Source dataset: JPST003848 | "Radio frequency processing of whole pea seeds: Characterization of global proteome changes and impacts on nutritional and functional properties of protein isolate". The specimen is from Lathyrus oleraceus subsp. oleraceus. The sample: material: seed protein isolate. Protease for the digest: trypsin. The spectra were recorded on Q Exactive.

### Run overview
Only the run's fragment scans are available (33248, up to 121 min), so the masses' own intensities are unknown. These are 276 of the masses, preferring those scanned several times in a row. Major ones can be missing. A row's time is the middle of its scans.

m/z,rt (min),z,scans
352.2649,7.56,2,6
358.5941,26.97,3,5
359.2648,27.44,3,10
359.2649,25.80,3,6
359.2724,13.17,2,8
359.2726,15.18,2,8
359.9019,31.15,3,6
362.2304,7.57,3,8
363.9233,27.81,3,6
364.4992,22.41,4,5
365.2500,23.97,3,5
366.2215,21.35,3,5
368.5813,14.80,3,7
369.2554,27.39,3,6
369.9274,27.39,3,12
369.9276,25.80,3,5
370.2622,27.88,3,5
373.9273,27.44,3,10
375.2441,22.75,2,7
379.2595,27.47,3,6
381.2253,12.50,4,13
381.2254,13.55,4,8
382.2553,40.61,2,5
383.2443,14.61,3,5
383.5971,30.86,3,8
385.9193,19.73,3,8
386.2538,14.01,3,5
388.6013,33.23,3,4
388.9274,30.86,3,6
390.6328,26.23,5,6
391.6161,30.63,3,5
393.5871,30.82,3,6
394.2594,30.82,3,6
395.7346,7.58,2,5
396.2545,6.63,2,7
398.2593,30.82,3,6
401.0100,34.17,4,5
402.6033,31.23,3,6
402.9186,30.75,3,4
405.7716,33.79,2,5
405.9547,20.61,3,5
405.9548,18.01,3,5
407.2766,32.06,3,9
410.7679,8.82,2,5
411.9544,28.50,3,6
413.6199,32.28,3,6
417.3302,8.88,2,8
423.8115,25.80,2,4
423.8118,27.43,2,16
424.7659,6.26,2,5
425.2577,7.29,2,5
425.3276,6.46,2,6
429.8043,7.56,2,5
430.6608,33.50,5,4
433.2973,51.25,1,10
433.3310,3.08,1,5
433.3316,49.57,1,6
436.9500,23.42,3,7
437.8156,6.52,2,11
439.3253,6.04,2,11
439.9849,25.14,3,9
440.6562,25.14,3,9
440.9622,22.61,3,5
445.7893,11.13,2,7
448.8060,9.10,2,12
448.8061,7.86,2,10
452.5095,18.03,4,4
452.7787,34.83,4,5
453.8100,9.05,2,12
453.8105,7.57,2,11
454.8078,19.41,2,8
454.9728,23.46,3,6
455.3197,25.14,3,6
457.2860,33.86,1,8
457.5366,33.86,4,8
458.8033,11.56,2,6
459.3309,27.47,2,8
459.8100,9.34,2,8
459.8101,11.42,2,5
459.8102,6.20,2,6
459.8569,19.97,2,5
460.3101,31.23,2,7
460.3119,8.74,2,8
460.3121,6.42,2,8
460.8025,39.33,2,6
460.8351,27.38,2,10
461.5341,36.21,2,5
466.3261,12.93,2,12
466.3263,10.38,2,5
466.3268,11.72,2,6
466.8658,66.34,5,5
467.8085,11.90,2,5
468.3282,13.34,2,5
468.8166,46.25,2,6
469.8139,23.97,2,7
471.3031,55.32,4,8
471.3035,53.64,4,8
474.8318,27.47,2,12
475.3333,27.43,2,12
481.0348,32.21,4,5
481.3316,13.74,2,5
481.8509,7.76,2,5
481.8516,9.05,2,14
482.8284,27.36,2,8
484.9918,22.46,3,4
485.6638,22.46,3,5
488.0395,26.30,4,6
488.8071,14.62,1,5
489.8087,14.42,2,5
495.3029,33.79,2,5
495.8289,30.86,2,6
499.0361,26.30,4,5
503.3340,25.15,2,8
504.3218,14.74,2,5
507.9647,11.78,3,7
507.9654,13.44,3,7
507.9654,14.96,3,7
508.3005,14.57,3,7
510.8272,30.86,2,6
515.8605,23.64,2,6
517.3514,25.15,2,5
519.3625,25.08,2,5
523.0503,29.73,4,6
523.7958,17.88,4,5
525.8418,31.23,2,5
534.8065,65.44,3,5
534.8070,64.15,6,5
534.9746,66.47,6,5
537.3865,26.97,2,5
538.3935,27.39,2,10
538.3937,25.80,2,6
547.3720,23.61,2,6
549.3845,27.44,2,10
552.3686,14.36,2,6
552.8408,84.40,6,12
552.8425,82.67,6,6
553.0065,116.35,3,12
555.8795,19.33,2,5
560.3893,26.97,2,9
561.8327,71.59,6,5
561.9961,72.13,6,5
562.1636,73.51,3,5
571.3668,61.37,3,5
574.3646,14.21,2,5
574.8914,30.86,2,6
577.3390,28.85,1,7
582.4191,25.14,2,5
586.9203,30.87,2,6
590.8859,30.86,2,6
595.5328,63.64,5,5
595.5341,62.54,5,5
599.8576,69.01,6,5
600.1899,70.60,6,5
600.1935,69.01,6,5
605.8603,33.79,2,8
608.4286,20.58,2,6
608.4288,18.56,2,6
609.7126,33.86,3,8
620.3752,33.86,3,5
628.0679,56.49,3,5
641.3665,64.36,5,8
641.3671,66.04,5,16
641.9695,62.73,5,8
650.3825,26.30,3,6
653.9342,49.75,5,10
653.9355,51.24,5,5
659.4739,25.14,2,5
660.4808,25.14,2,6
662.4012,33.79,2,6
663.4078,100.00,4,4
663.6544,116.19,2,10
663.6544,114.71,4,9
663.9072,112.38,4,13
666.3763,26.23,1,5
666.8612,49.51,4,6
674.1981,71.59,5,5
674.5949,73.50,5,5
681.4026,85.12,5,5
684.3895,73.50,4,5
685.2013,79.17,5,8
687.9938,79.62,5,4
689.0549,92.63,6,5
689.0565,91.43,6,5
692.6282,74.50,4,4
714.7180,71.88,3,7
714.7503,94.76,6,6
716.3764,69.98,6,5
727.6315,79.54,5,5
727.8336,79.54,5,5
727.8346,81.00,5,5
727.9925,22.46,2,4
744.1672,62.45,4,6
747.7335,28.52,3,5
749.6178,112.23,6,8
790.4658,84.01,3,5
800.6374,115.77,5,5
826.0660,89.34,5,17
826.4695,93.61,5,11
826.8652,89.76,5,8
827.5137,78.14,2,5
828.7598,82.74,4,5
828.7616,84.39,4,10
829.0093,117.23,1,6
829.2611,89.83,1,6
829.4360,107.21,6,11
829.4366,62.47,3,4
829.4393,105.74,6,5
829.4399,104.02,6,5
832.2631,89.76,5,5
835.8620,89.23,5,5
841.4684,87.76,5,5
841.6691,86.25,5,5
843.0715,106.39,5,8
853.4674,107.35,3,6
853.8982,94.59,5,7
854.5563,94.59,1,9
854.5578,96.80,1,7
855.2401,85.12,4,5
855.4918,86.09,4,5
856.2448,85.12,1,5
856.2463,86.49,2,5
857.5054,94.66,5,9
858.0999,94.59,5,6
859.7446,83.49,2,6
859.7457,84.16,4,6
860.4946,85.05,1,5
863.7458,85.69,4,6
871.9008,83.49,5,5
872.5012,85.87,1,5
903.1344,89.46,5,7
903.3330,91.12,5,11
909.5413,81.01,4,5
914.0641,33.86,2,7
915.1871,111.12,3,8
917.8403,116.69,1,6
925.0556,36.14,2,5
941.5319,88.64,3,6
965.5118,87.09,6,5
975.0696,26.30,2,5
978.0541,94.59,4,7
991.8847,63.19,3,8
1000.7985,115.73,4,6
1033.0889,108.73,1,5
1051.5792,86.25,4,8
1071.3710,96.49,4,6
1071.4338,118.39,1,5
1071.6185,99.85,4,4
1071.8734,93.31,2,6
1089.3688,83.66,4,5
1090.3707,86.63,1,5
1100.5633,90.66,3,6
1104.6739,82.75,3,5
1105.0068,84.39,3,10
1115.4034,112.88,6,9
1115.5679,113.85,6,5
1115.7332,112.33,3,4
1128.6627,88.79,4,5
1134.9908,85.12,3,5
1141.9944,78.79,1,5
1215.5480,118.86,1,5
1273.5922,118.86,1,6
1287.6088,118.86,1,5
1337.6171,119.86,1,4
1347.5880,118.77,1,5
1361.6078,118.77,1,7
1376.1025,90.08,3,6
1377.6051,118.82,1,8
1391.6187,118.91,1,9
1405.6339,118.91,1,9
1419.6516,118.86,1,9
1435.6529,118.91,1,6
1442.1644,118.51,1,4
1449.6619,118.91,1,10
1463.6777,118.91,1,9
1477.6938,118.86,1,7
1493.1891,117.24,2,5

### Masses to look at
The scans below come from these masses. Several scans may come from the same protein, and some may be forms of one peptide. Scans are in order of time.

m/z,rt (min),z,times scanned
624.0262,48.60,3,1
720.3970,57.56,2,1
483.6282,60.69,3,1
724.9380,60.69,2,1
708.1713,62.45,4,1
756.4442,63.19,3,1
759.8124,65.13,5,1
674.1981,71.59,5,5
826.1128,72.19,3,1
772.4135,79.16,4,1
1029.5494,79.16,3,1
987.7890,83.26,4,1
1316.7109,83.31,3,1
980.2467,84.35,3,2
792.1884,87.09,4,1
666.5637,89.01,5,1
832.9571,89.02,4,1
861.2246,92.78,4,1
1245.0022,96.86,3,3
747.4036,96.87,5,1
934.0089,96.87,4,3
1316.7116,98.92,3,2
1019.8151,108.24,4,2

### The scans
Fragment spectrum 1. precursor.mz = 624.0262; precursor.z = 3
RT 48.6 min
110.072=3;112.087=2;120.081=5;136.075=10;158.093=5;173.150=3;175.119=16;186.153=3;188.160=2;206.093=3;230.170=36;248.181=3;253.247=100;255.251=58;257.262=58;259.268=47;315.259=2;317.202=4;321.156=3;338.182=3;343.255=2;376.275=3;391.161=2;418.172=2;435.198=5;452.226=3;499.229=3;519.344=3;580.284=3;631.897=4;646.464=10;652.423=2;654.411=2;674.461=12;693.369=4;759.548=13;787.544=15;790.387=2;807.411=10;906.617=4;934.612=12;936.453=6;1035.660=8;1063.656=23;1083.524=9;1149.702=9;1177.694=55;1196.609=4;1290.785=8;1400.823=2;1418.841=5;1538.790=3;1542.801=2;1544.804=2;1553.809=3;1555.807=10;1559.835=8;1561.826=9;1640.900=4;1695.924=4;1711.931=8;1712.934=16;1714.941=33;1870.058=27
Fragment matches: 175.119: y1; 338.182: y2; 452.226: y3; 580.284: y4; 693.369: y5; 807.411: y6; 936.453: y7; 1083.524: y8; 1196.609: y9; 317.202: b1; 674.461: b2; 787.544: b3; 934.612: b4; 1063.656: b5; 1177.694: b6; 1290.785: b7; 1418.841: b8; 158.093: y1-NH3; 321.156: y2-NH3; 435.198: y3-NH3; 790.387: y6-NH3; 1400.823: b8-H2O; 646.464: a2; 759.548: a3; 906.617: a4; 1035.660: a5; 1149.702: a6; 1870.058: parent; 391.161: int. FEN; 112.087: imm. R-NH3; 120.081: imm. F; 136.075: imm. Y; 230.170: tag ion
Rank 1: [TMT6plex]-SK[TMT6plex]IFENLQNYR (very strong)
From: Vicilin (P13918)

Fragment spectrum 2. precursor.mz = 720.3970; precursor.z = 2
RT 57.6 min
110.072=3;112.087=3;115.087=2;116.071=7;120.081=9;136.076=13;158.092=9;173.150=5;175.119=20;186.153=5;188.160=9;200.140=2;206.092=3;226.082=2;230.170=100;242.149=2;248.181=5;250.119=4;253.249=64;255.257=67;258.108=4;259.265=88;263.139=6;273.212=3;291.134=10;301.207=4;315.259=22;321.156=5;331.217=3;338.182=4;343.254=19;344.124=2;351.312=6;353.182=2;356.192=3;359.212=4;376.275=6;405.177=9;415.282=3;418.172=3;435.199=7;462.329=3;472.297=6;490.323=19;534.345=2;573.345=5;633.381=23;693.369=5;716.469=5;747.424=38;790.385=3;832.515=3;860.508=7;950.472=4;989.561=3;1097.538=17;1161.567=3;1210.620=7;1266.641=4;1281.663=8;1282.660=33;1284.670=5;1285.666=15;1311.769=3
Fragment matches: 175.119: y1; 338.182: y2; 693.369: y5; 950.472: y7; 1097.538: y8; 343.254: b1; 490.323: b2; 633.381: b3; 747.424: b4; 860.508: b5; 158.092: y1-NH3; 321.156: y2-NH3; 435.199: y3-NH3; 790.385: y6-NH3; 315.259: a1; 462.329: a2; 832.515: a5; 356.192: int. NLQ; 405.177: int. FE[Methyl]N; 112.087: imm. R-NH3; 120.081: imm. F; 136.076: imm. Y; 230.170: tag ion
Rank 1: [TMT6plex]-IFE[Methyl]NLQNYR (weak); [TMT6plex]-LFE[Methyl]NLQNYR (weak)
From: Vicilin (P13918) (or a close relative)

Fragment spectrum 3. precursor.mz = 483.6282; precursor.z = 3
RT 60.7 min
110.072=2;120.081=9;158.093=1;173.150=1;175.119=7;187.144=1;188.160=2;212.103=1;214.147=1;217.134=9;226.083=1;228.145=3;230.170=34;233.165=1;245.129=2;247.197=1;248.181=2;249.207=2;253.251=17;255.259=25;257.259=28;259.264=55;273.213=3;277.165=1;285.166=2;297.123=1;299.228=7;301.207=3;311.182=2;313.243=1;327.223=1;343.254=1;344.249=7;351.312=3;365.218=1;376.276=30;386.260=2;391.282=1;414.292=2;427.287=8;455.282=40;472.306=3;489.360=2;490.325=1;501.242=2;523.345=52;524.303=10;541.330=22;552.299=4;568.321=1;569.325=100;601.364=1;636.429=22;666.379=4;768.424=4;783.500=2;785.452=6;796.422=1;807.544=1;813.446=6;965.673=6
Fragment matches: 376.276: y1; 523.345: y2; 636.429: y3; 783.500: y4; 327.223: b1; 455.282: b2; 569.325: b3; 666.379: b4; 813.446: b5; 552.299: b3-NH3; 796.422: b5-NH3; 299.228: a1; 427.287: a2; 541.330: a3; 785.452: a5; 212.103: int. NP; 217.134: int. PF-CO; 245.129: int. PF; 120.081: imm. F; 230.170: tag ion
Rank 1: [TMT6plex]-PQNPFIFK[TMT6plex] (very strong)
From: Vicilin (P13918)

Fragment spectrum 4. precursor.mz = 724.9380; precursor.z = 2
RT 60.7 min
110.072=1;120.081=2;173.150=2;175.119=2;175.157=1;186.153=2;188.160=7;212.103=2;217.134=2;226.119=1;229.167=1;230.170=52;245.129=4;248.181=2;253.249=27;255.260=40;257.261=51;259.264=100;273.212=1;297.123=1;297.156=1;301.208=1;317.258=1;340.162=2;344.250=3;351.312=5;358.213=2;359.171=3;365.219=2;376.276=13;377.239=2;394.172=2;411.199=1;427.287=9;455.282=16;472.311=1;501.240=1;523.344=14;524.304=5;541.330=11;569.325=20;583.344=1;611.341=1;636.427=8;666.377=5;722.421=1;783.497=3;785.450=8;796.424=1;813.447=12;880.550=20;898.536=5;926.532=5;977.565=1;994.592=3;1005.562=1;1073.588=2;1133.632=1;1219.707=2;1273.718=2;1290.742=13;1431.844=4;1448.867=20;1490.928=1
The same neutral mass as scan 3, at another charge and at about the same time. Shared peaks include that scan's b2, b3, b4, b5, y1, y2, y3 and y4.
Fragment matches: 376.276: y1; 523.344: y2; 636.427: y3; 783.497: y4; 880.550: y5; 994.592: y6; 455.282: b2; 569.325: b3; 666.377: b4; 813.447: b5; 926.532: b6; 977.565: y6-NH3; 796.424: b5-NH3; 427.287: a2; 541.330: a3; 785.450: a5; 898.536: a6; 1448.867: parent; 340.162: int. QNP; 358.213: int. PFI; 359.171: int. NPF; 120.081: imm. F; 230.170: tag ion
Rank 1: [TMT6plex]-PQNPFIFK[TMT6plex] (very strong)
From: Vicilin (P13918)

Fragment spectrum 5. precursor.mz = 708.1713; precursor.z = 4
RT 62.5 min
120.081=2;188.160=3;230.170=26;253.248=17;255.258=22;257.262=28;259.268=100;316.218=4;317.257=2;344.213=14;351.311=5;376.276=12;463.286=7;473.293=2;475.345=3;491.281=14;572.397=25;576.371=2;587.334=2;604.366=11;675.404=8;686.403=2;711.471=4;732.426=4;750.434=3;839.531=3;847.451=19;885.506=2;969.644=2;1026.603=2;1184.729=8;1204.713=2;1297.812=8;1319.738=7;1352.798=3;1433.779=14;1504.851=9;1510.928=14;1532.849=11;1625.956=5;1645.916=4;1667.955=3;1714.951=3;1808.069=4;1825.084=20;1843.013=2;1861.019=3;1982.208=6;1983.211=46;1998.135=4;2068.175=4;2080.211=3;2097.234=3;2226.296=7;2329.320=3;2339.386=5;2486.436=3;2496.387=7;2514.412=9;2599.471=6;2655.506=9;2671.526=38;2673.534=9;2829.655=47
Fragment matches: 376.276: y1; 475.345: y2; 572.397: y3; 969.644: y6; 1184.729: y8; 1297.812: y9; 1510.928: y11; 1625.956: y12; 1983.211: y13; 2226.296: y16; 2339.386: y17; 2486.436: y18; 344.213: b1; 491.281: b2; 604.366: b3; 675.404: b4; 732.426: b5; 847.451: b6; 1204.713: b7; 1319.738: b8; 1433.779: b9; 1532.849: b10; 1645.916: b11; 1861.019: b13; 711.471: y4-NH3; 839.531: y5-NH3; 2080.211: y14-H2O; 587.334: b3-NH3; 1714.951: b12-H2O; 1843.013: b13-H2O; 316.218: a1; 463.286: a2; 576.371: a3; 1504.851: a10; 2829.655: parent; 473.293: int. DK[TMT6plex]; 686.403: int. K[TMT6plex]DNV; 120.081: imm. F; 230.170: tag ion
Rank 1: [TMT6plex]-NFLAGDK[TMT6plex]DNVISQIQRPVK[TMT6plex] (very strong)
From: a variant or close relative of Vicilin (P13918)

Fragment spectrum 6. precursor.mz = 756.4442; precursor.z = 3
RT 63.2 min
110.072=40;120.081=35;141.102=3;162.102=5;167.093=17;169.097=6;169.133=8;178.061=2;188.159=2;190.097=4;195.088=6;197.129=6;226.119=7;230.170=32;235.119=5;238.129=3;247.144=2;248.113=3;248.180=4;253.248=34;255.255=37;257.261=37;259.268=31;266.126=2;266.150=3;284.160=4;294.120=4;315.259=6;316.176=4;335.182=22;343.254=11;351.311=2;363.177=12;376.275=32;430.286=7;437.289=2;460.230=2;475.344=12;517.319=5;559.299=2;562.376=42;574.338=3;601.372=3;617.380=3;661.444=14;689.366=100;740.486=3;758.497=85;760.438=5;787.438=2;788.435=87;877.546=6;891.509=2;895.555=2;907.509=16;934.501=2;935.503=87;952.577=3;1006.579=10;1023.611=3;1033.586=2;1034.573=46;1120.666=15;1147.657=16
Fragment matches: 376.275: y1; 475.344: y2; 562.376: y3; 661.444: y4; 758.497: y5; 895.555: y6; 952.577: y7; 1023.611: y8; 1120.666: y9; 617.380: y10(2+); 343.254: b1; 430.286: b2; 517.319: b3; 574.338: b4; 689.366: b5; 788.435: b6; 935.503: b7; 1034.573: b8; 1147.657: b9; 740.486: y5-H2O; 877.546: y6-H2O; 1006.579: y8-NH3; 315.259: a1; 760.438: a6; 907.509: a7; 141.102: int. PA-CO; 167.093: int. GH-CO; 169.097: int. PA; 169.133: int. PV-CO; 195.088: int. GH; 197.129: int. PV; 226.119: int. PAG; 235.119: int. HP; 247.144: int. VF; 266.126: int. AGH; 266.150: int. PVS-H2O; 284.160: int. PVS; 363.177: int. PAGH; 460.230: int. PAGHP; 559.299: int. PAGHPV; 110.072: imm. H; 120.081: imm. F; 230.170: tag ion
Rank 1: [TMT6plex]-LSSGDVFVIPAGHPVSVK[TMT6plex] (very strong)
From: a variant or close relative of Vicilin (P13918)

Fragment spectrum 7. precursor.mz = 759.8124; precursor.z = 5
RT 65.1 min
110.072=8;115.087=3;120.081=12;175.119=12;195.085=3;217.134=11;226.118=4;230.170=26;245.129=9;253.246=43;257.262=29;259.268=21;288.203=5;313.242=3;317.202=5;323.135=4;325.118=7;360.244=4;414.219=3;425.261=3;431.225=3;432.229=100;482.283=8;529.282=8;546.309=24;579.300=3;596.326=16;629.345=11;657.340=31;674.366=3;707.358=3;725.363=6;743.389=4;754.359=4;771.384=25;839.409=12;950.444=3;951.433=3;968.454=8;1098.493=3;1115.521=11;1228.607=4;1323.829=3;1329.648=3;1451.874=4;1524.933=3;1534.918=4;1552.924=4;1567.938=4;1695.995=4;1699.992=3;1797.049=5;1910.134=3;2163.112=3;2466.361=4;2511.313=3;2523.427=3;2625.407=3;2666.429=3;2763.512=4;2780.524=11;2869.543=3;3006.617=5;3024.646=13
Fragment matches: 175.119: y1; 288.203: y2; 425.261: y3; 482.283: y4; 596.326: y5; 725.363: y6; 839.409: y7; 968.454: y8; 1115.521: y9; 1228.607: y10; 1329.648: y11; 2163.112: y16; 2780.524: y19; 3024.646: y21; 317.202: b1; 432.229: b2; 529.282: b3; 657.340: b4; 771.384: b5; 2466.361: b15; 579.300: y5-NH3; 707.358: y6-H2O; 950.444: y8-H2O; 951.433: y8-NH3; 1098.493: y9-NH3; 2763.512: y19-NH3; 3006.617: y21-H2O; 414.219: b2-H2O; 754.359: b5-NH3; 629.345: a4; 743.389: a5; 195.085: int. GH; 217.134: int. PF-CO; 226.118: int. PQ; 245.129: int. PF; 110.072: imm. H; 120.081: imm. F; 230.170: tag ion
Rank 1: [TMT6plex]-SDPQNPFIFK[TMT6plex]SNK[TMT6plex]FQTLFENENGHIR (very strong)
From: Vicilin (P13918)

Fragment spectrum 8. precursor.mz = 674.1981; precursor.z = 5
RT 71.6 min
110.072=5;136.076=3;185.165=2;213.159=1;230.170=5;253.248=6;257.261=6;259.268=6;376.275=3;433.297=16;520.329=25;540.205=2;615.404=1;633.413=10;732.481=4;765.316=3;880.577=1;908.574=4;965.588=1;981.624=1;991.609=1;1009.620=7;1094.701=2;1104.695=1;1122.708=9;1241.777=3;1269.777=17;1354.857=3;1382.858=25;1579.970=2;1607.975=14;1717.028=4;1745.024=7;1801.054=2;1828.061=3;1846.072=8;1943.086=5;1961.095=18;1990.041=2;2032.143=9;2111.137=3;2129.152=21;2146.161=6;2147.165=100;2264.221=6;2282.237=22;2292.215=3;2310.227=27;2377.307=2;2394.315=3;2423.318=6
Fragment matches: 376.275: y1; 433.297: y2; 520.329: y3; 633.413: y4; 732.481: y5; 908.574: b4; 1009.620: b5; 1122.708: b6; 1269.777: b7; 1382.858: b8; 1607.975: b10; 1745.024: b11; 1846.072: b12; 1961.095: b13; 2032.143: b14; 2147.165: b15; 2310.227: b16; 2423.318: b17; 615.404: y4-H2O; 991.609: b5-H2O; 1104.695: b6-H2O; 1828.061: b12-H2O; 1943.086: b13-H2O; 2129.152: b15-H2O; 2292.215: b16-H2O; 880.577: a4; 981.624: a5; 1094.701: a6; 1241.777: a7; 1354.857: a8; 1579.970: a10; 1717.028: a11; 2282.237: a16; 185.165: int. LV-CO; 213.159: int. LV; 110.072: imm. H; 136.076: imm. Y; 230.170: tag ion
Rank 1: [TMT6plex]-SK[TMT6plex]PHTIFLPQHTDADYILVVLSGK[TMT6plex] (very strong)
From: Vicilin (P13918)

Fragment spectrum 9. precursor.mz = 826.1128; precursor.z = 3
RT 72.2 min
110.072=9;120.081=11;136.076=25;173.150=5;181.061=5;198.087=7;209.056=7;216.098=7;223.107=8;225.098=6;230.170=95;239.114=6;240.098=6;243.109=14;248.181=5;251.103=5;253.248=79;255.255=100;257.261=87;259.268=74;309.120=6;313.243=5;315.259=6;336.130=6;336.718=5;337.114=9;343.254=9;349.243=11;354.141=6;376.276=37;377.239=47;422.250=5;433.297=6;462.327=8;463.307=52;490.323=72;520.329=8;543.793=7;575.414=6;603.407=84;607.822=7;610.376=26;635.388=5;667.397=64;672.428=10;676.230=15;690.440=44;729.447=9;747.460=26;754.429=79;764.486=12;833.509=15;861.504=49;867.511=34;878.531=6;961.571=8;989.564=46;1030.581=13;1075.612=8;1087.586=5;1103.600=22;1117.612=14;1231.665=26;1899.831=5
Fragment matches: 376.276: y1; 463.307: y2; 610.376: y3; 667.397: y4; 754.429: y5; 867.511: y6; 1030.581: y7; 1117.612: y8; 377.239: b1; 490.323: b2; 603.407: b3; 690.440: b4; 747.460: b5; 861.504: b6; 989.564: b7; 1103.600: b8; 1231.665: b9; 672.428: b4-H2O; 729.447: b5-H2O; 349.243: a1; 462.327: a2; 575.414: a3; 833.509: a6; 961.571: a7; 1075.612: a8; 198.087: int. QS-H2O; 216.098: int. QS; 223.107: int. SY-CO; 243.109: int. NQ; 251.103: int. SY; 120.081: imm. F; 136.076: imm. Y; 230.170: tag ion
Rank 1: [TMT6plex]-FLLSGNQNQQSYLSGFSK[TMT6plex] (very strong)
From: a variant or close relative of Vicilin (P13918)

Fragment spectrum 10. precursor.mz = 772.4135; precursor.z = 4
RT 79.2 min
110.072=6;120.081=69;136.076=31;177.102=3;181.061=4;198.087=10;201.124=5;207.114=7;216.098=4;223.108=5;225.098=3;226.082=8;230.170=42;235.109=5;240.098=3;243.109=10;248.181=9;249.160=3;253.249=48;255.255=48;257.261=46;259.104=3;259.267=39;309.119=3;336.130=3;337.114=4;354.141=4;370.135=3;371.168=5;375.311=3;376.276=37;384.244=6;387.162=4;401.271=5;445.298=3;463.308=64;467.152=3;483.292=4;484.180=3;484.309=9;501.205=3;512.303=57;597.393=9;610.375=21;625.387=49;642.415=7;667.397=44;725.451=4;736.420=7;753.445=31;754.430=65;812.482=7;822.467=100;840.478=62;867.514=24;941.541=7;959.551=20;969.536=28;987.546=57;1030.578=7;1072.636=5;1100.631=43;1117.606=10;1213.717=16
Relative to scan 9, the neutral mass is about 610.31 Da heavier. Shared peaks include that scan's y1, y2, y3, y4, y5, y6, y7 and y8. Moved by the same mass: that scan's b1 to 987.546 (b7 here), b2 to 1100.631 (b8 here), b3 to 1213.717 (b9 here).
Fragment matches: 376.276: y1; 463.308: y2; 610.375: y3; 667.397: y4; 754.430: y5; 867.514: y6; 1030.578: y7; 1117.606: y8; 384.244: b2; 512.303: b3; 625.387: b4; 753.445: b5; 840.478: b6; 987.546: b7; 1100.631: b8; 1213.717: b9; 445.298: y2-H2O; 736.420: b5-NH3; 822.467: b6-H2O; 969.536: b7-H2O; 484.309: a3; 597.393: a4; 725.451: a5; 812.482: a6; 959.551: a7; 1072.636: a8; 198.087: int. QS-H2O; 201.124: int. LS; 207.114: int. SF-CO; 216.098: int. QS; 235.109: int. SF; 243.109: int. NQ; 259.104: int. SGN; 371.168: int. QNQ; 387.162: int. SGNQ; 120.081: imm. F; 136.076: imm. Y; 230.170: tag ion
Rank 1: [TMT6plex]-PGQLQSFLLSGNQNQQSYLSGFSK[TMT6plex] (very strong)
From: a variant or close relative of Vicilin (P13918)

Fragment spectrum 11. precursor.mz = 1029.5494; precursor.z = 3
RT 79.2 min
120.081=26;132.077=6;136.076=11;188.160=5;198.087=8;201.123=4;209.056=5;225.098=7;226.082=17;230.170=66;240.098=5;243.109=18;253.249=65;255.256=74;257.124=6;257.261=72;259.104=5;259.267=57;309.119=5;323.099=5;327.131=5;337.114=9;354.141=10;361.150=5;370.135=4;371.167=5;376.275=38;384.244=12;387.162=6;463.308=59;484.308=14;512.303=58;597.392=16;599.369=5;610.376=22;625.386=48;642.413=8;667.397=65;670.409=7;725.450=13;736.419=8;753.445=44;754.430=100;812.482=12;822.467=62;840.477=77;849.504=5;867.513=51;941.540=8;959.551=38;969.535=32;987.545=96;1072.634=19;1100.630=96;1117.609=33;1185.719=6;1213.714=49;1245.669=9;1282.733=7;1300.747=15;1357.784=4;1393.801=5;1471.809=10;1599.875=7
The same neutral mass as scan 10, in a different charge state and at about the same time. The peaks in common include that scan's b9, y1, y2, y3, y4, y5, y6 and y8.
Fragment matches: 376.275: y1; 463.308: y2; 610.376: y3; 667.397: y4; 754.430: y5; 867.513: y6; 1117.609: y8; 1245.669: y9; 384.244: b2; 512.303: b3; 625.386: b4; 753.445: b5; 840.477: b6; 987.545: b7; 1100.630: b8; 1213.714: b9; 1300.747: b10; 1471.809: b12; 1599.875: b13; 849.504: y6-H2O; 736.419: b5-NH3; 822.467: b6-H2O; 969.535: b7-H2O; 1282.733: b10-H2O; 484.308: a3; 597.392: a4; 725.450: a5; 812.482: a6; 959.551: a7; 1072.634: a8; 1185.719: a9; 201.123: int. LS; 243.109: int. NQ; 257.124: int. QQ; 259.104: int. SGN; 371.167: int. QNQ; 387.162: int. SGNQ; 120.081: imm. F; 136.076: imm. Y; 230.170: tag ion
Rank 1: [TMT6plex]-PGQLQSFLLSGNQNQQSYLSGFSK[TMT6plex] (very strong)
From: a variant or close relative of Vicilin (P13918)

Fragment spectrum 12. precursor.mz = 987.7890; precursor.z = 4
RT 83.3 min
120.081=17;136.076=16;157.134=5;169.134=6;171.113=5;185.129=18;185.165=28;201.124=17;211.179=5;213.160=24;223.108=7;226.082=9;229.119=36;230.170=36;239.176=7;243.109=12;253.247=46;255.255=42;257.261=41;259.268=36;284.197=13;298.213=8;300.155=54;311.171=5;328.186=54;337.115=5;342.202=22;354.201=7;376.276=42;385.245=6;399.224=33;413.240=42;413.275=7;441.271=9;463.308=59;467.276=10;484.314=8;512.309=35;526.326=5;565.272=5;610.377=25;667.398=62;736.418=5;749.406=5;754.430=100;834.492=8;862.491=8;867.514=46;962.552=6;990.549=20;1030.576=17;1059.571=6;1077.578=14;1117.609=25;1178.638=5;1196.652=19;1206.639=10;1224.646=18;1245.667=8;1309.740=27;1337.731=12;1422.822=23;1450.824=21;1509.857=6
Against scan 11, this peptide measures about 861.50 Da heavier. The peaks in common include scan 11's y1, y2, y3, y4, y5, y6, y8 and y9.
Fragment matches: 376.276: y1; 463.308: y2; 610.377: y3; 667.398: y4; 754.430: y5; 867.514: y6; 1030.576: y7; 1117.609: y8; 1245.667: y9; 213.160: b2; 328.186: b3; 441.271: b4; 512.309: b5; 736.418: y5-H2O; 185.165: a2; 413.275: a4; 484.314: a5; 157.134: int. LA-CO; 185.129: int. LA; 201.124: int. LS; 229.119: int. LD; 243.109: int. NQ; 298.213: int. LAI; 300.155: int. DLA; 311.171: int. PVN; 342.202: int. LDL; 413.240: int. LDLA; 120.081: imm. F; 136.076: imm. Y; 230.170: tag ion
Rank 1: VLDLAIPVNRPGQLQSFLLSGNQNQQSYLSGFSK[TMT6plex] (strong)
From: a variant or close relative of Vicilin (P13918)

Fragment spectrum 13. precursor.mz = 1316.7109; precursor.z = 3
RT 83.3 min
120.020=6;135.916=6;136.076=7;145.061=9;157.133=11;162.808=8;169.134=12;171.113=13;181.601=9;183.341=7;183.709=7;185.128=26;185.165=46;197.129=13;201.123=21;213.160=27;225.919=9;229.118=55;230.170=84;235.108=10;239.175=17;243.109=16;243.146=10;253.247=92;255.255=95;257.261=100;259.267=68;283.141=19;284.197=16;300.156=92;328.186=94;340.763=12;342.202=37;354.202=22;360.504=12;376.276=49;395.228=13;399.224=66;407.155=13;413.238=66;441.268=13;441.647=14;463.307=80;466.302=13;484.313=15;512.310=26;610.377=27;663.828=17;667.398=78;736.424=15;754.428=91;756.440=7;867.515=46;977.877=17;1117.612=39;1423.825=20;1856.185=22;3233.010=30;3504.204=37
Same neutral mass as scan 12, in a different charge state and at about the same time. The peaks in common include scan 12's b5, y1, y2, y3, y4, y5, y6 and y8.
Fragment matches: 376.276: y1; 463.307: y2; 610.377: y3; 667.398: y4; 754.428: y5; 867.515: y6; 1117.612: y8; 213.160: b2; 328.186: b3; 441.268: b4; 512.310: b5; 736.424: y5-H2O; 185.165: a2; 484.313: a5; 283.141: int. PGQ; 300.156: int. DLA; 342.202: int. LDL; 413.238: int. LDLA; 136.076: imm. Y; 230.170: tag ion
Rank 1: VLDLAIPVNRPGQLQSFLLSGNQNQQSYLSGFSK[TMT6plex] (strong)
From: a variant or close relative of Vicilin (P13918)

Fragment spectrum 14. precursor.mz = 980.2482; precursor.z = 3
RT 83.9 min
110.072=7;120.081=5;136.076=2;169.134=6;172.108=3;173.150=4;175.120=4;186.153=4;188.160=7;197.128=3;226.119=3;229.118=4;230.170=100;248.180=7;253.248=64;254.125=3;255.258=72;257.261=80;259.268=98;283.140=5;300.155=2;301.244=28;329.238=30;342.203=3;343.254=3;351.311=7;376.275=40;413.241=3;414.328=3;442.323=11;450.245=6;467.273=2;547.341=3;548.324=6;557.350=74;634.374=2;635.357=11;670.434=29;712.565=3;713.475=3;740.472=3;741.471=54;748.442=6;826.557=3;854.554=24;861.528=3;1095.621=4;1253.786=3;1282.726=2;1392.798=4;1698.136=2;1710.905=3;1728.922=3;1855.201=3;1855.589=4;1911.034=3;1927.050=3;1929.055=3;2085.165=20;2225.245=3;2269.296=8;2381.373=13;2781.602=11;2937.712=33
Fragment matches: 376.275: y1; 548.324: y3; 635.357: y4; 748.442: y5; 861.528: y6; 1095.621: y8; 2085.165: y17; 2269.296: y19; 329.238: b1; 442.323: b2; 557.350: b3; 670.434: b4; 741.471: b5; 854.554: b6; 301.244: a1; 414.328: a2; 713.475: a5; 826.557: a6; 283.140: int. PGQ; 300.155: int. DLA; 342.203: int. LDL; 413.241: int. LDLA; 467.273: int. PVNR; 120.081: imm. F; 230.170: tag ion
Rank 1: [TMT6plex]-VLDLAIPVNRPGQLQSFLLSGN[Deamidated]K[TMT6plex] (very strong)
From: a variant or close relative of Vicilin (P13918)

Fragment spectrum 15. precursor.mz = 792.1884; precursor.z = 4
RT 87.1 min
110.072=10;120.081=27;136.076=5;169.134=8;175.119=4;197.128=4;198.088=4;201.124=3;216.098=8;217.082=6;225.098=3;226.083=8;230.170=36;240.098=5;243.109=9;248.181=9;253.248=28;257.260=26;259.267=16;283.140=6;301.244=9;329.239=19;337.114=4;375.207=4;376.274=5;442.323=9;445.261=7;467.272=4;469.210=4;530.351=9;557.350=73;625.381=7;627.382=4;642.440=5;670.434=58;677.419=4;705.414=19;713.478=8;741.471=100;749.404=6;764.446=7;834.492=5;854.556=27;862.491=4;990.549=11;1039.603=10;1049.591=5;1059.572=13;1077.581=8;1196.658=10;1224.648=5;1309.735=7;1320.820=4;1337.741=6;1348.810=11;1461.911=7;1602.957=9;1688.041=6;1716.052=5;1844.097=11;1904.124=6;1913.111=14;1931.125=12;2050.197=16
Fragment matches: 329.239: b1; 442.323: b2; 557.350: b3; 670.434: b4; 741.471: b5; 854.556: b6; 1320.820: b10; 1602.957: b13; 1716.052: b14; 1844.097: b15; 1931.125: b16; 1039.603: b17(2+); 216.098: y2-H2O; 217.082: y2-NH3; 1913.111: b16-H2O; 301.244: a1; 642.440: a4; 713.478: a5; 1688.041: a14; 169.134: int. PV-CO; 197.128: int. PV; 201.124: int. LS; 243.109: int. NQ; 283.140: int. PGQ; 467.272: int. PVNR; 120.081: imm. F; 230.170: tag ion
Rank 1: [TMT6plex]-VLDLAIPVNRPGQIQSFLLSGNQNQQS (weak); [TMT6plex]-VLDLAIPVNRPGQLQSFLLSGNQNQQS (weak)
From: a variant or close relative of Vicilin (P13918)

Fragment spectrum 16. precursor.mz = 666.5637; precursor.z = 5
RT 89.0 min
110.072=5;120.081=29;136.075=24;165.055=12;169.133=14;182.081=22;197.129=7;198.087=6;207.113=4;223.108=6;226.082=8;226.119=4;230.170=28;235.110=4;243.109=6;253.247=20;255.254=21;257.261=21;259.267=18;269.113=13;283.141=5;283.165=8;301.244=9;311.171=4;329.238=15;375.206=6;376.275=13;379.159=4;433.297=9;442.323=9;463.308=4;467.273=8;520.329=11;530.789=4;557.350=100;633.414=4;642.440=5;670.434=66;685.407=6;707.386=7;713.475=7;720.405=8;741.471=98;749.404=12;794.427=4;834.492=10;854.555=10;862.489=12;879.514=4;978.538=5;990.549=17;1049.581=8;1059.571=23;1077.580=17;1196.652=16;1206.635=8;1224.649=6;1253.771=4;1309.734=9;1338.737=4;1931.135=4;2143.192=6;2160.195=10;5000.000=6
Fragment matches: 182.081: y1; 269.113: y2; 329.238: b1; 442.323: b2; 557.350: b3; 670.434: b4; 741.471: b5; 854.555: b6; 1931.135: b16; 379.159: y3-H2O; 301.244: a1; 642.440: a4; 713.475: a5; 169.133: int. PV-CO; 197.129: int. PV; 207.113: int. SF-CO; 235.110: int. SF; 243.109: int. NQ; 283.141: int. PGQ; 311.171: int. PVN; 467.273: int. PVNR; 120.081: imm. F; 136.075: imm. Y; 230.170: tag ion
Rank 1: [TMT6plex]-VLDLAIPVNRPGQLQSFLLSGNQNQQSY (strong)
From: a variant or close relative of Vicilin (P13918)

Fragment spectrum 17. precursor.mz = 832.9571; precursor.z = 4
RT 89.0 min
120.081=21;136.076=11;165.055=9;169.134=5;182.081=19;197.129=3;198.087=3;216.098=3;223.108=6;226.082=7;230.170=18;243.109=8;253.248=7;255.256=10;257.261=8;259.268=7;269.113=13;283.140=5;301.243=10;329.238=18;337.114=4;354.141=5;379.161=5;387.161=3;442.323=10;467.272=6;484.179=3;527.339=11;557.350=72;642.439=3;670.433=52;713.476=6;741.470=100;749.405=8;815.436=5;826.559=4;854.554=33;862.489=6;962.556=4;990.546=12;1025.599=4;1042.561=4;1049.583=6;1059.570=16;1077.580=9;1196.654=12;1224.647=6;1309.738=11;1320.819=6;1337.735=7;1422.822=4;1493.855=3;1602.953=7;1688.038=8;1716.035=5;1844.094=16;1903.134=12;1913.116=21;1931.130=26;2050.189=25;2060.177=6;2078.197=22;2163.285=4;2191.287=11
The same neutral mass as scan 16, in a different charge state and at about the same time. The peaks in common include scan 16's b2, b3, b4, b5, b6, b16, y1 and y2.
Fragment matches: 182.081: y1; 269.113: y2; 329.238: b1; 442.323: b2; 557.350: b3; 670.433: b4; 741.470: b5; 854.554: b6; 1320.819: b10; 1602.953: b13; 1716.035: b14; 1844.094: b15; 1931.130: b16; 2078.197: b17; 2191.287: b18; 379.161: y3-H2O; 1913.116: b16-H2O; 2060.177: b17-H2O; 301.243: a1; 642.439: a4; 713.476: a5; 826.559: a6; 1688.038: a14; 1903.134: a16; 2050.189: a17; 2163.285: a18; 169.134: int. PV-CO; 197.129: int. PV; 198.087: int. QS-H2O; 216.098: int. QS; 243.109: int. NQ; 283.140: int. PGQ; 387.161: int. SGNQ; 467.272: int. PVNR; 120.081: imm. F; 136.076: imm. Y; 230.170: tag ion
Rank 1: [TMT6plex]-VLDLAIPVNRPGQLQSFLLSGNQNQQSY (very strong)
From: a variant or close relative of Vicilin (P13918)

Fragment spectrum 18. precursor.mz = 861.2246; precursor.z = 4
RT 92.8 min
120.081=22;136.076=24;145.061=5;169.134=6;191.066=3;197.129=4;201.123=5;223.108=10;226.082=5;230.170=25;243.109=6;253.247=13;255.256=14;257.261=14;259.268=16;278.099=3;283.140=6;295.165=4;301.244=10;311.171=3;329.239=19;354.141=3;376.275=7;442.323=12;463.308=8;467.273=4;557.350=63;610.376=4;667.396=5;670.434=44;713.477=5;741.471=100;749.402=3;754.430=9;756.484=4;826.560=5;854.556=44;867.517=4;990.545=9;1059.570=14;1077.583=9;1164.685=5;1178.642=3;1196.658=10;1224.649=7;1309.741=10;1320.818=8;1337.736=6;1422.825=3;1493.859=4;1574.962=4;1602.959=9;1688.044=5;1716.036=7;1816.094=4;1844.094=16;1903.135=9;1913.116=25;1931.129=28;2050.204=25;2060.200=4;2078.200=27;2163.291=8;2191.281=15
Against scan 17, this peptide measures about 113.07 Da heavier. Shared peaks include that scan's b6, b10, b13, b14, b15, b16, b17 and b18.
Fragment matches: 295.165: y2; 329.239: b1; 442.323: b2; 557.350: b3; 670.434: b4; 741.471: b5; 854.556: b6; 1320.818: b10; 1602.959: b13; 1716.036: b14; 1844.094: b15; 1931.129: b16; 2078.200: b17; 2191.281: b18; 1913.116: b16-H2O; 2060.200: b17-H2O; 301.244: a1; 713.477: a5; 826.560: a6; 1574.962: a13; 1688.044: a14; 1816.094: a15; 1903.135: a16; 2050.204: a17; 2163.291: a18; 145.061: int. SG; 169.134: int. PV-CO; 197.129: int. PV; 201.123: int. LS; 243.109: int. NQ; 283.140: int. PGQ; 311.171: int. PVN; 467.273: int. PVNR; 120.081: imm. F; 136.076: imm. Y; 230.170: tag ion
Rank 1: [TMT6plex]-VLDLAIPVNRPGQLQSFLLSGNQNQQSYL (very strong)
From: a variant or close relative of Vicilin (P13918)

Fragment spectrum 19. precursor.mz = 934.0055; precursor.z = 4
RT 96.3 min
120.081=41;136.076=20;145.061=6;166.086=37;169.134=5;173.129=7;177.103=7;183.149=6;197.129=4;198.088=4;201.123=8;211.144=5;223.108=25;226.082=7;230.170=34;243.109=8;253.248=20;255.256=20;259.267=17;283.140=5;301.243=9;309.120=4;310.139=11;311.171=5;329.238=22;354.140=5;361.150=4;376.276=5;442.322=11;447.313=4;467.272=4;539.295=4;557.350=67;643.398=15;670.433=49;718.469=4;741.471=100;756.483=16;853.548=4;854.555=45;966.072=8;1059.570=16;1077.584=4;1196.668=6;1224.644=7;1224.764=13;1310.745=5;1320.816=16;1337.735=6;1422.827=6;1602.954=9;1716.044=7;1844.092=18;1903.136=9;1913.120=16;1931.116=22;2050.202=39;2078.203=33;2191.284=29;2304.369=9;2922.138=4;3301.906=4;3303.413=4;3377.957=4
Compared with scan 18, the neutral mass is about 291.12 Da heavier. Shared peaks include scan 18's b6, b10, b13, b14, b15, b16, b17 and b18.
Fragment matches: 166.086: y1; 223.108: y2; 310.139: y3; 329.238: b1; 442.322: b2; 557.350: b3; 670.433: b4; 741.471: b5; 854.555: b6; 1320.816: b10; 1602.954: b13; 1716.044: b14; 1844.092: b15; 1931.116: b16; 966.072: b16(2+); 2078.203: b17; 2191.284: b18; 2304.369: b19; 1913.120: b16-H2O; 301.243: a1; 1903.136: a16; 2050.202: a17; 145.061: int. SG; 169.134: int. PV-CO; 173.129: int. LS-CO; 183.149: int. IP-CO; 197.129: int. PV; 201.123: int. LS; 211.144: int. IP; 243.109: int. NQ; 283.140: int. PGQ; 311.171: int. PVN; 467.272: int. PVNR; 120.081: imm. F; 136.076: imm. Y; 230.170: tag ion
Rank 1: [TMT6plex]-VLDLAIPVNRPGQLQSFLLSGNQNQQSYLSGF (very strong)
From: a variant or close relative of Vicilin (P13918)

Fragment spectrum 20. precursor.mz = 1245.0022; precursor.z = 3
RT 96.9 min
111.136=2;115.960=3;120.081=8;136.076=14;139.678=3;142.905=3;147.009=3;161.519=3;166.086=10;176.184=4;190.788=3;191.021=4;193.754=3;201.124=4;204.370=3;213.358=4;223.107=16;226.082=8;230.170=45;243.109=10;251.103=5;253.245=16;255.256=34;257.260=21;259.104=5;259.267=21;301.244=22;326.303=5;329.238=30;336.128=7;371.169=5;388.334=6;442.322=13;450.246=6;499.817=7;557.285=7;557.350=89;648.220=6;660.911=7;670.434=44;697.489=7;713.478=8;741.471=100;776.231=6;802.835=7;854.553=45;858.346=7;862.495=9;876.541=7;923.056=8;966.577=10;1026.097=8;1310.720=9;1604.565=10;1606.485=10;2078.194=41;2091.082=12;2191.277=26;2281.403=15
Same neutral mass as scan 19, in a different charge state. Recurring here: that scan's b3, b4, b5, b6, b17, b18, y1 and y2.
Fragment matches: 166.086: y1; 223.107: y2; 329.238: b1; 442.322: b2; 557.350: b3; 670.434: b4; 741.471: b5; 854.553: b6; 660.911: b10(2+); 2078.194: b17; 2191.277: b18; 301.244: a1; 713.478: a5; 201.124: int. LS; 243.109: int. NQ; 251.103: int. SY; 259.104: int. SGN; 371.169: int. QNQ; 120.081: imm. F; 136.076: imm. Y; 230.170: tag ion
Rank 1: [TMT6plex]-VLDLAIPVNRPGQLQSFLLSGNQNQQSYLSGF (strong)
From: a variant or close relative of Vicilin (P13918)

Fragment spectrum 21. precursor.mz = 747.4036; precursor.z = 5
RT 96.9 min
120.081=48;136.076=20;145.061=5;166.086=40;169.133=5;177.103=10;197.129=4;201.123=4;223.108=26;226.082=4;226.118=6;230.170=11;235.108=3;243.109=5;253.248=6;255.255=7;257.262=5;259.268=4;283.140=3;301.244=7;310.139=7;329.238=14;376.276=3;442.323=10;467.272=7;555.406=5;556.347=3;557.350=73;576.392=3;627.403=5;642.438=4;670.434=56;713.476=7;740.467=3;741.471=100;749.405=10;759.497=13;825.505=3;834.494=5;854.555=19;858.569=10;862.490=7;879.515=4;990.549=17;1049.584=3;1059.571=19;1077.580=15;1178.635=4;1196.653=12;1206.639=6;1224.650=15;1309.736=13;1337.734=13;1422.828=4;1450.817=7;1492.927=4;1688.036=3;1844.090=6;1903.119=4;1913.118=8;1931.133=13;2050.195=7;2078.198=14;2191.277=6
Same neutral mass as scan 20, at another charge and at about the same time. The peaks in common include scan 20's b3, b4, b5, b6, b17, b18, y1 and y2.
Fragment matches: 166.086: y1; 223.108: y2; 310.139: y3; 329.238: b1; 442.323: b2; 557.350: b3; 670.434: b4; 741.471: b5; 854.555: b6; 1844.090: b15; 1931.133: b16; 2078.198: b17; 2191.277: b18; 1913.118: b16-H2O; 301.244: a1; 642.438: a4; 713.476: a5; 2050.195: a17; 145.061: int. SG; 169.133: int. PV-CO; 197.129: int. PV; 201.123: int. LS; 235.108: int. SF; 243.109: int. NQ; 283.140: int. PGQ; 467.272: int. PVNR; 120.081: imm. F; 136.076: imm. Y; 230.170: tag ion
Rank 1: [TMT6plex]-VLDLAIPVNRPGQLQSFLLSGNQNQQSYLSGF (strong)
From: a variant or close relative of Vicilin (P13918)

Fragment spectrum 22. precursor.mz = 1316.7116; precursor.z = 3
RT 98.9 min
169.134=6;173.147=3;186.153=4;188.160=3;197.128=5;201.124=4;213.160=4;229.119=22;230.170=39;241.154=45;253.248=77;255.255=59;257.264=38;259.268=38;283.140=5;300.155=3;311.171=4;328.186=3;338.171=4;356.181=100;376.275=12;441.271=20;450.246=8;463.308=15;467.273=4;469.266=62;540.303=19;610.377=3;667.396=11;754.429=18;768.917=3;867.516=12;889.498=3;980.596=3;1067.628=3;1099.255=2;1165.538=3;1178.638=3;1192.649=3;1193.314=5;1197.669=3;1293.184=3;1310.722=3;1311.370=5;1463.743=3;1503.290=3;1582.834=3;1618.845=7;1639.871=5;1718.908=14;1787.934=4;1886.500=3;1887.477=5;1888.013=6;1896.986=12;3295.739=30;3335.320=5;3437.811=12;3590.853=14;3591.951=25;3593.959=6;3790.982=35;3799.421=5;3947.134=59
Same precursor as scan 13, but 16 min later. Recurring here: scan 13's b3, b4, y1, y2, y3, y4, y5 and y6.
Fragment matches: 376.275: y1; 463.308: y2; 610.377: y3; 667.396: y4; 754.429: y5; 867.516: y6; 1718.908: y29(2+); 213.160: b2; 328.186: b3; 441.271: b4; 230.170: tag ion
Rank 1: VLDLAIPVNRPGQLQSFLLSGNQNQQSYLSGFSK[TMT6plex] (strong)
From: a variant or close relative of Vicilin (P13918)

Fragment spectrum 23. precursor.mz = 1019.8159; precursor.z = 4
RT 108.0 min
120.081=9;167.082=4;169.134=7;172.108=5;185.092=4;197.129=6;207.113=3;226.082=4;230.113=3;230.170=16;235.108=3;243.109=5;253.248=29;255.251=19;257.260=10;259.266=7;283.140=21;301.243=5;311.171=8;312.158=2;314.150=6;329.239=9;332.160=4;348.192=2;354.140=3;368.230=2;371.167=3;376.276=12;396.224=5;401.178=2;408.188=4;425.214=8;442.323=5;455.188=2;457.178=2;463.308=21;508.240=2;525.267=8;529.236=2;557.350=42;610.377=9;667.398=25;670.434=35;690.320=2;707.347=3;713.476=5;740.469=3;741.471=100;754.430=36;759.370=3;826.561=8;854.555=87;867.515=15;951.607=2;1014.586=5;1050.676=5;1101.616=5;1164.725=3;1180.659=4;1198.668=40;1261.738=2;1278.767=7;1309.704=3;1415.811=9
Compared with scan 14, this peptide measures about 1137.51 Da heavier. The peaks in common include that scan's b1, b2, b3, b4, b5 and b6.
Fragment matches: 329.239: b1; 442.323: b2; 557.350: b3; 670.434: b4; 741.471: b5; 854.555: b6; 951.607: b7; 1050.676: b8; 1164.725: b9; 235.108: y2-H2O; 301.243: a1; 713.476: a5; 826.561: a6; 169.134: int. PV-CO; 197.129: int. PV; 243.109: int. NQ; 283.140: int. PGQ; 311.171: int. PVN; 348.192: int. SFL; 371.167: int. NQQ; 396.224: int. PGQL; 120.081: imm. F; 230.170: tag ion
Rank 1: [TMT6plex]-VLDLAIPVNRPGQLQSFLLSGNK[TMT6plex]NQQNYLSGFS (strong)
From: a variant or close relative of Vicilin (P13918)

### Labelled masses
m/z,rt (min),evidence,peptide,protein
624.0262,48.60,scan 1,[TMT6plex]-SK[TMT6plex]IFENLQNYR,Vicilin (P13918)
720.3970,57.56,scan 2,[TMT6plex]-IFE[Methyl]NLQNYR (I or L uncertain),Vicilin (P13918) (or a close relative)
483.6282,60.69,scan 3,[TMT6plex]-PQNPFIFK[TMT6plex],Vicilin (P13918)
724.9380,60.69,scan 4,[TMT6plex]-PQNPFIFK[TMT6plex],Vicilin (P13918)
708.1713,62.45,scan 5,[TMT6plex]-NFLAGDK[TMT6plex]DNVISQIQRPVK[TMT6plex],a variant or close relative of Vicilin (P13918)
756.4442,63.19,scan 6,[TMT6plex]-LSSGDVFVIPAGHPVSVK[TMT6plex],a variant or close relative of Vicilin (P13918)
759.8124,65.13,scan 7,[TMT6plex]-SDPQNPFIFK[TMT6plex]SNK[TMT6plex]FQTLFENENGHIR,Vicilin (P13918)
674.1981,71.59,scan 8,[TMT6plex]-SK[TMT6plex]PHTIFLPQHTDADYILVVLSGK[TMT6plex],Vicilin (P13918)
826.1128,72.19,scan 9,[TMT6plex]-FLLSGNQNQQSYLSGFSK[TMT6plex],a variant or close relative of Vicilin (P13918)
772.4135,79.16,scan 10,[TMT6plex]-PGQLQSFLLSGNQNQQSYLSGFSK[TMT6plex],a variant or close relative of Vicilin (P13918)
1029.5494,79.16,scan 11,[TMT6plex]-PGQLQSFLLSGNQNQQSYLSGFSK[TMT6plex],a variant or close relative of Vicilin (P13918)
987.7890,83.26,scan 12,VLDLAIPVNRPGQLQSFLLSGNQNQQSYLSGFSK[TMT6plex],a variant or close relative of Vicilin (P13918)
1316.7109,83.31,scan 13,VLDLAIPVNRPGQLQSFLLSGNQNQQSYLSGFSK[TMT6plex],a variant or close relative of Vicilin (P13918)
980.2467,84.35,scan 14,[TMT6plex]-VLDLAIPVNRPGQLQSFLLSGN[Deamidated]K[TMT6plex],a variant or close relative of Vicilin (P13918)
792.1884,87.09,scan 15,[TMT6plex]-VLDLAIPVNRPGQIQSFLLSGNQNQQS (I or L uncertain),a variant or close relative of Vicilin (P13918)
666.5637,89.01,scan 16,[TMT6plex]-VLDLAIPVNRPGQLQSFLLSGNQNQQSY,a variant or close relative of Vicilin (P13918)
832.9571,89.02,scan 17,[TMT6plex]-VLDLAIPVNRPGQLQSFLLSGNQNQQSY,a variant or close relative of Vicilin (P13918)
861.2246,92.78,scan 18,[TMT6plex]-VLDLAIPVNRPGQLQSFLLSGNQNQQSYL,a variant or close relative of Vicilin (P13918)
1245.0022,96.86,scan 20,[TMT6plex]-VLDLAIPVNRPGQLQSFLLSGNQNQQSYLSGF,a variant or close relative of Vicilin (P13918)
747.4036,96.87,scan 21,[TMT6plex]-VLDLAIPVNRPGQLQSFLLSGNQNQQSYLSGF,a variant or close relative of Vicilin (P13918)
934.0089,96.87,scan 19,[TMT6plex]-VLDLAIPVNRPGQLQSFLLSGNQNQQSYLSGF,a variant or close relative of Vicilin (P13918)
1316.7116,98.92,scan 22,VLDLAIPVNRPGQLQSFLLSGNQNQQSYLSGFSK[TMT6plex],a variant or close relative of Vicilin (P13918)
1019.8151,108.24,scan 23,[TMT6plex]-VLDLAIPVNRPGQLQSFLLSGNK[TMT6plex]NQQNYLSGFS,a variant or close relative of Vicilin (P13918)

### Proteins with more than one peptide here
- Scans 1, 2, 3, 4, 5, 6, 7, 8, 9, 10, 11, 12, 13, 14, 15, 16, 17, 18, 19, 20, 21, 22 and 23: 16 peptides of Vicilin (P13918) or of its close relatives.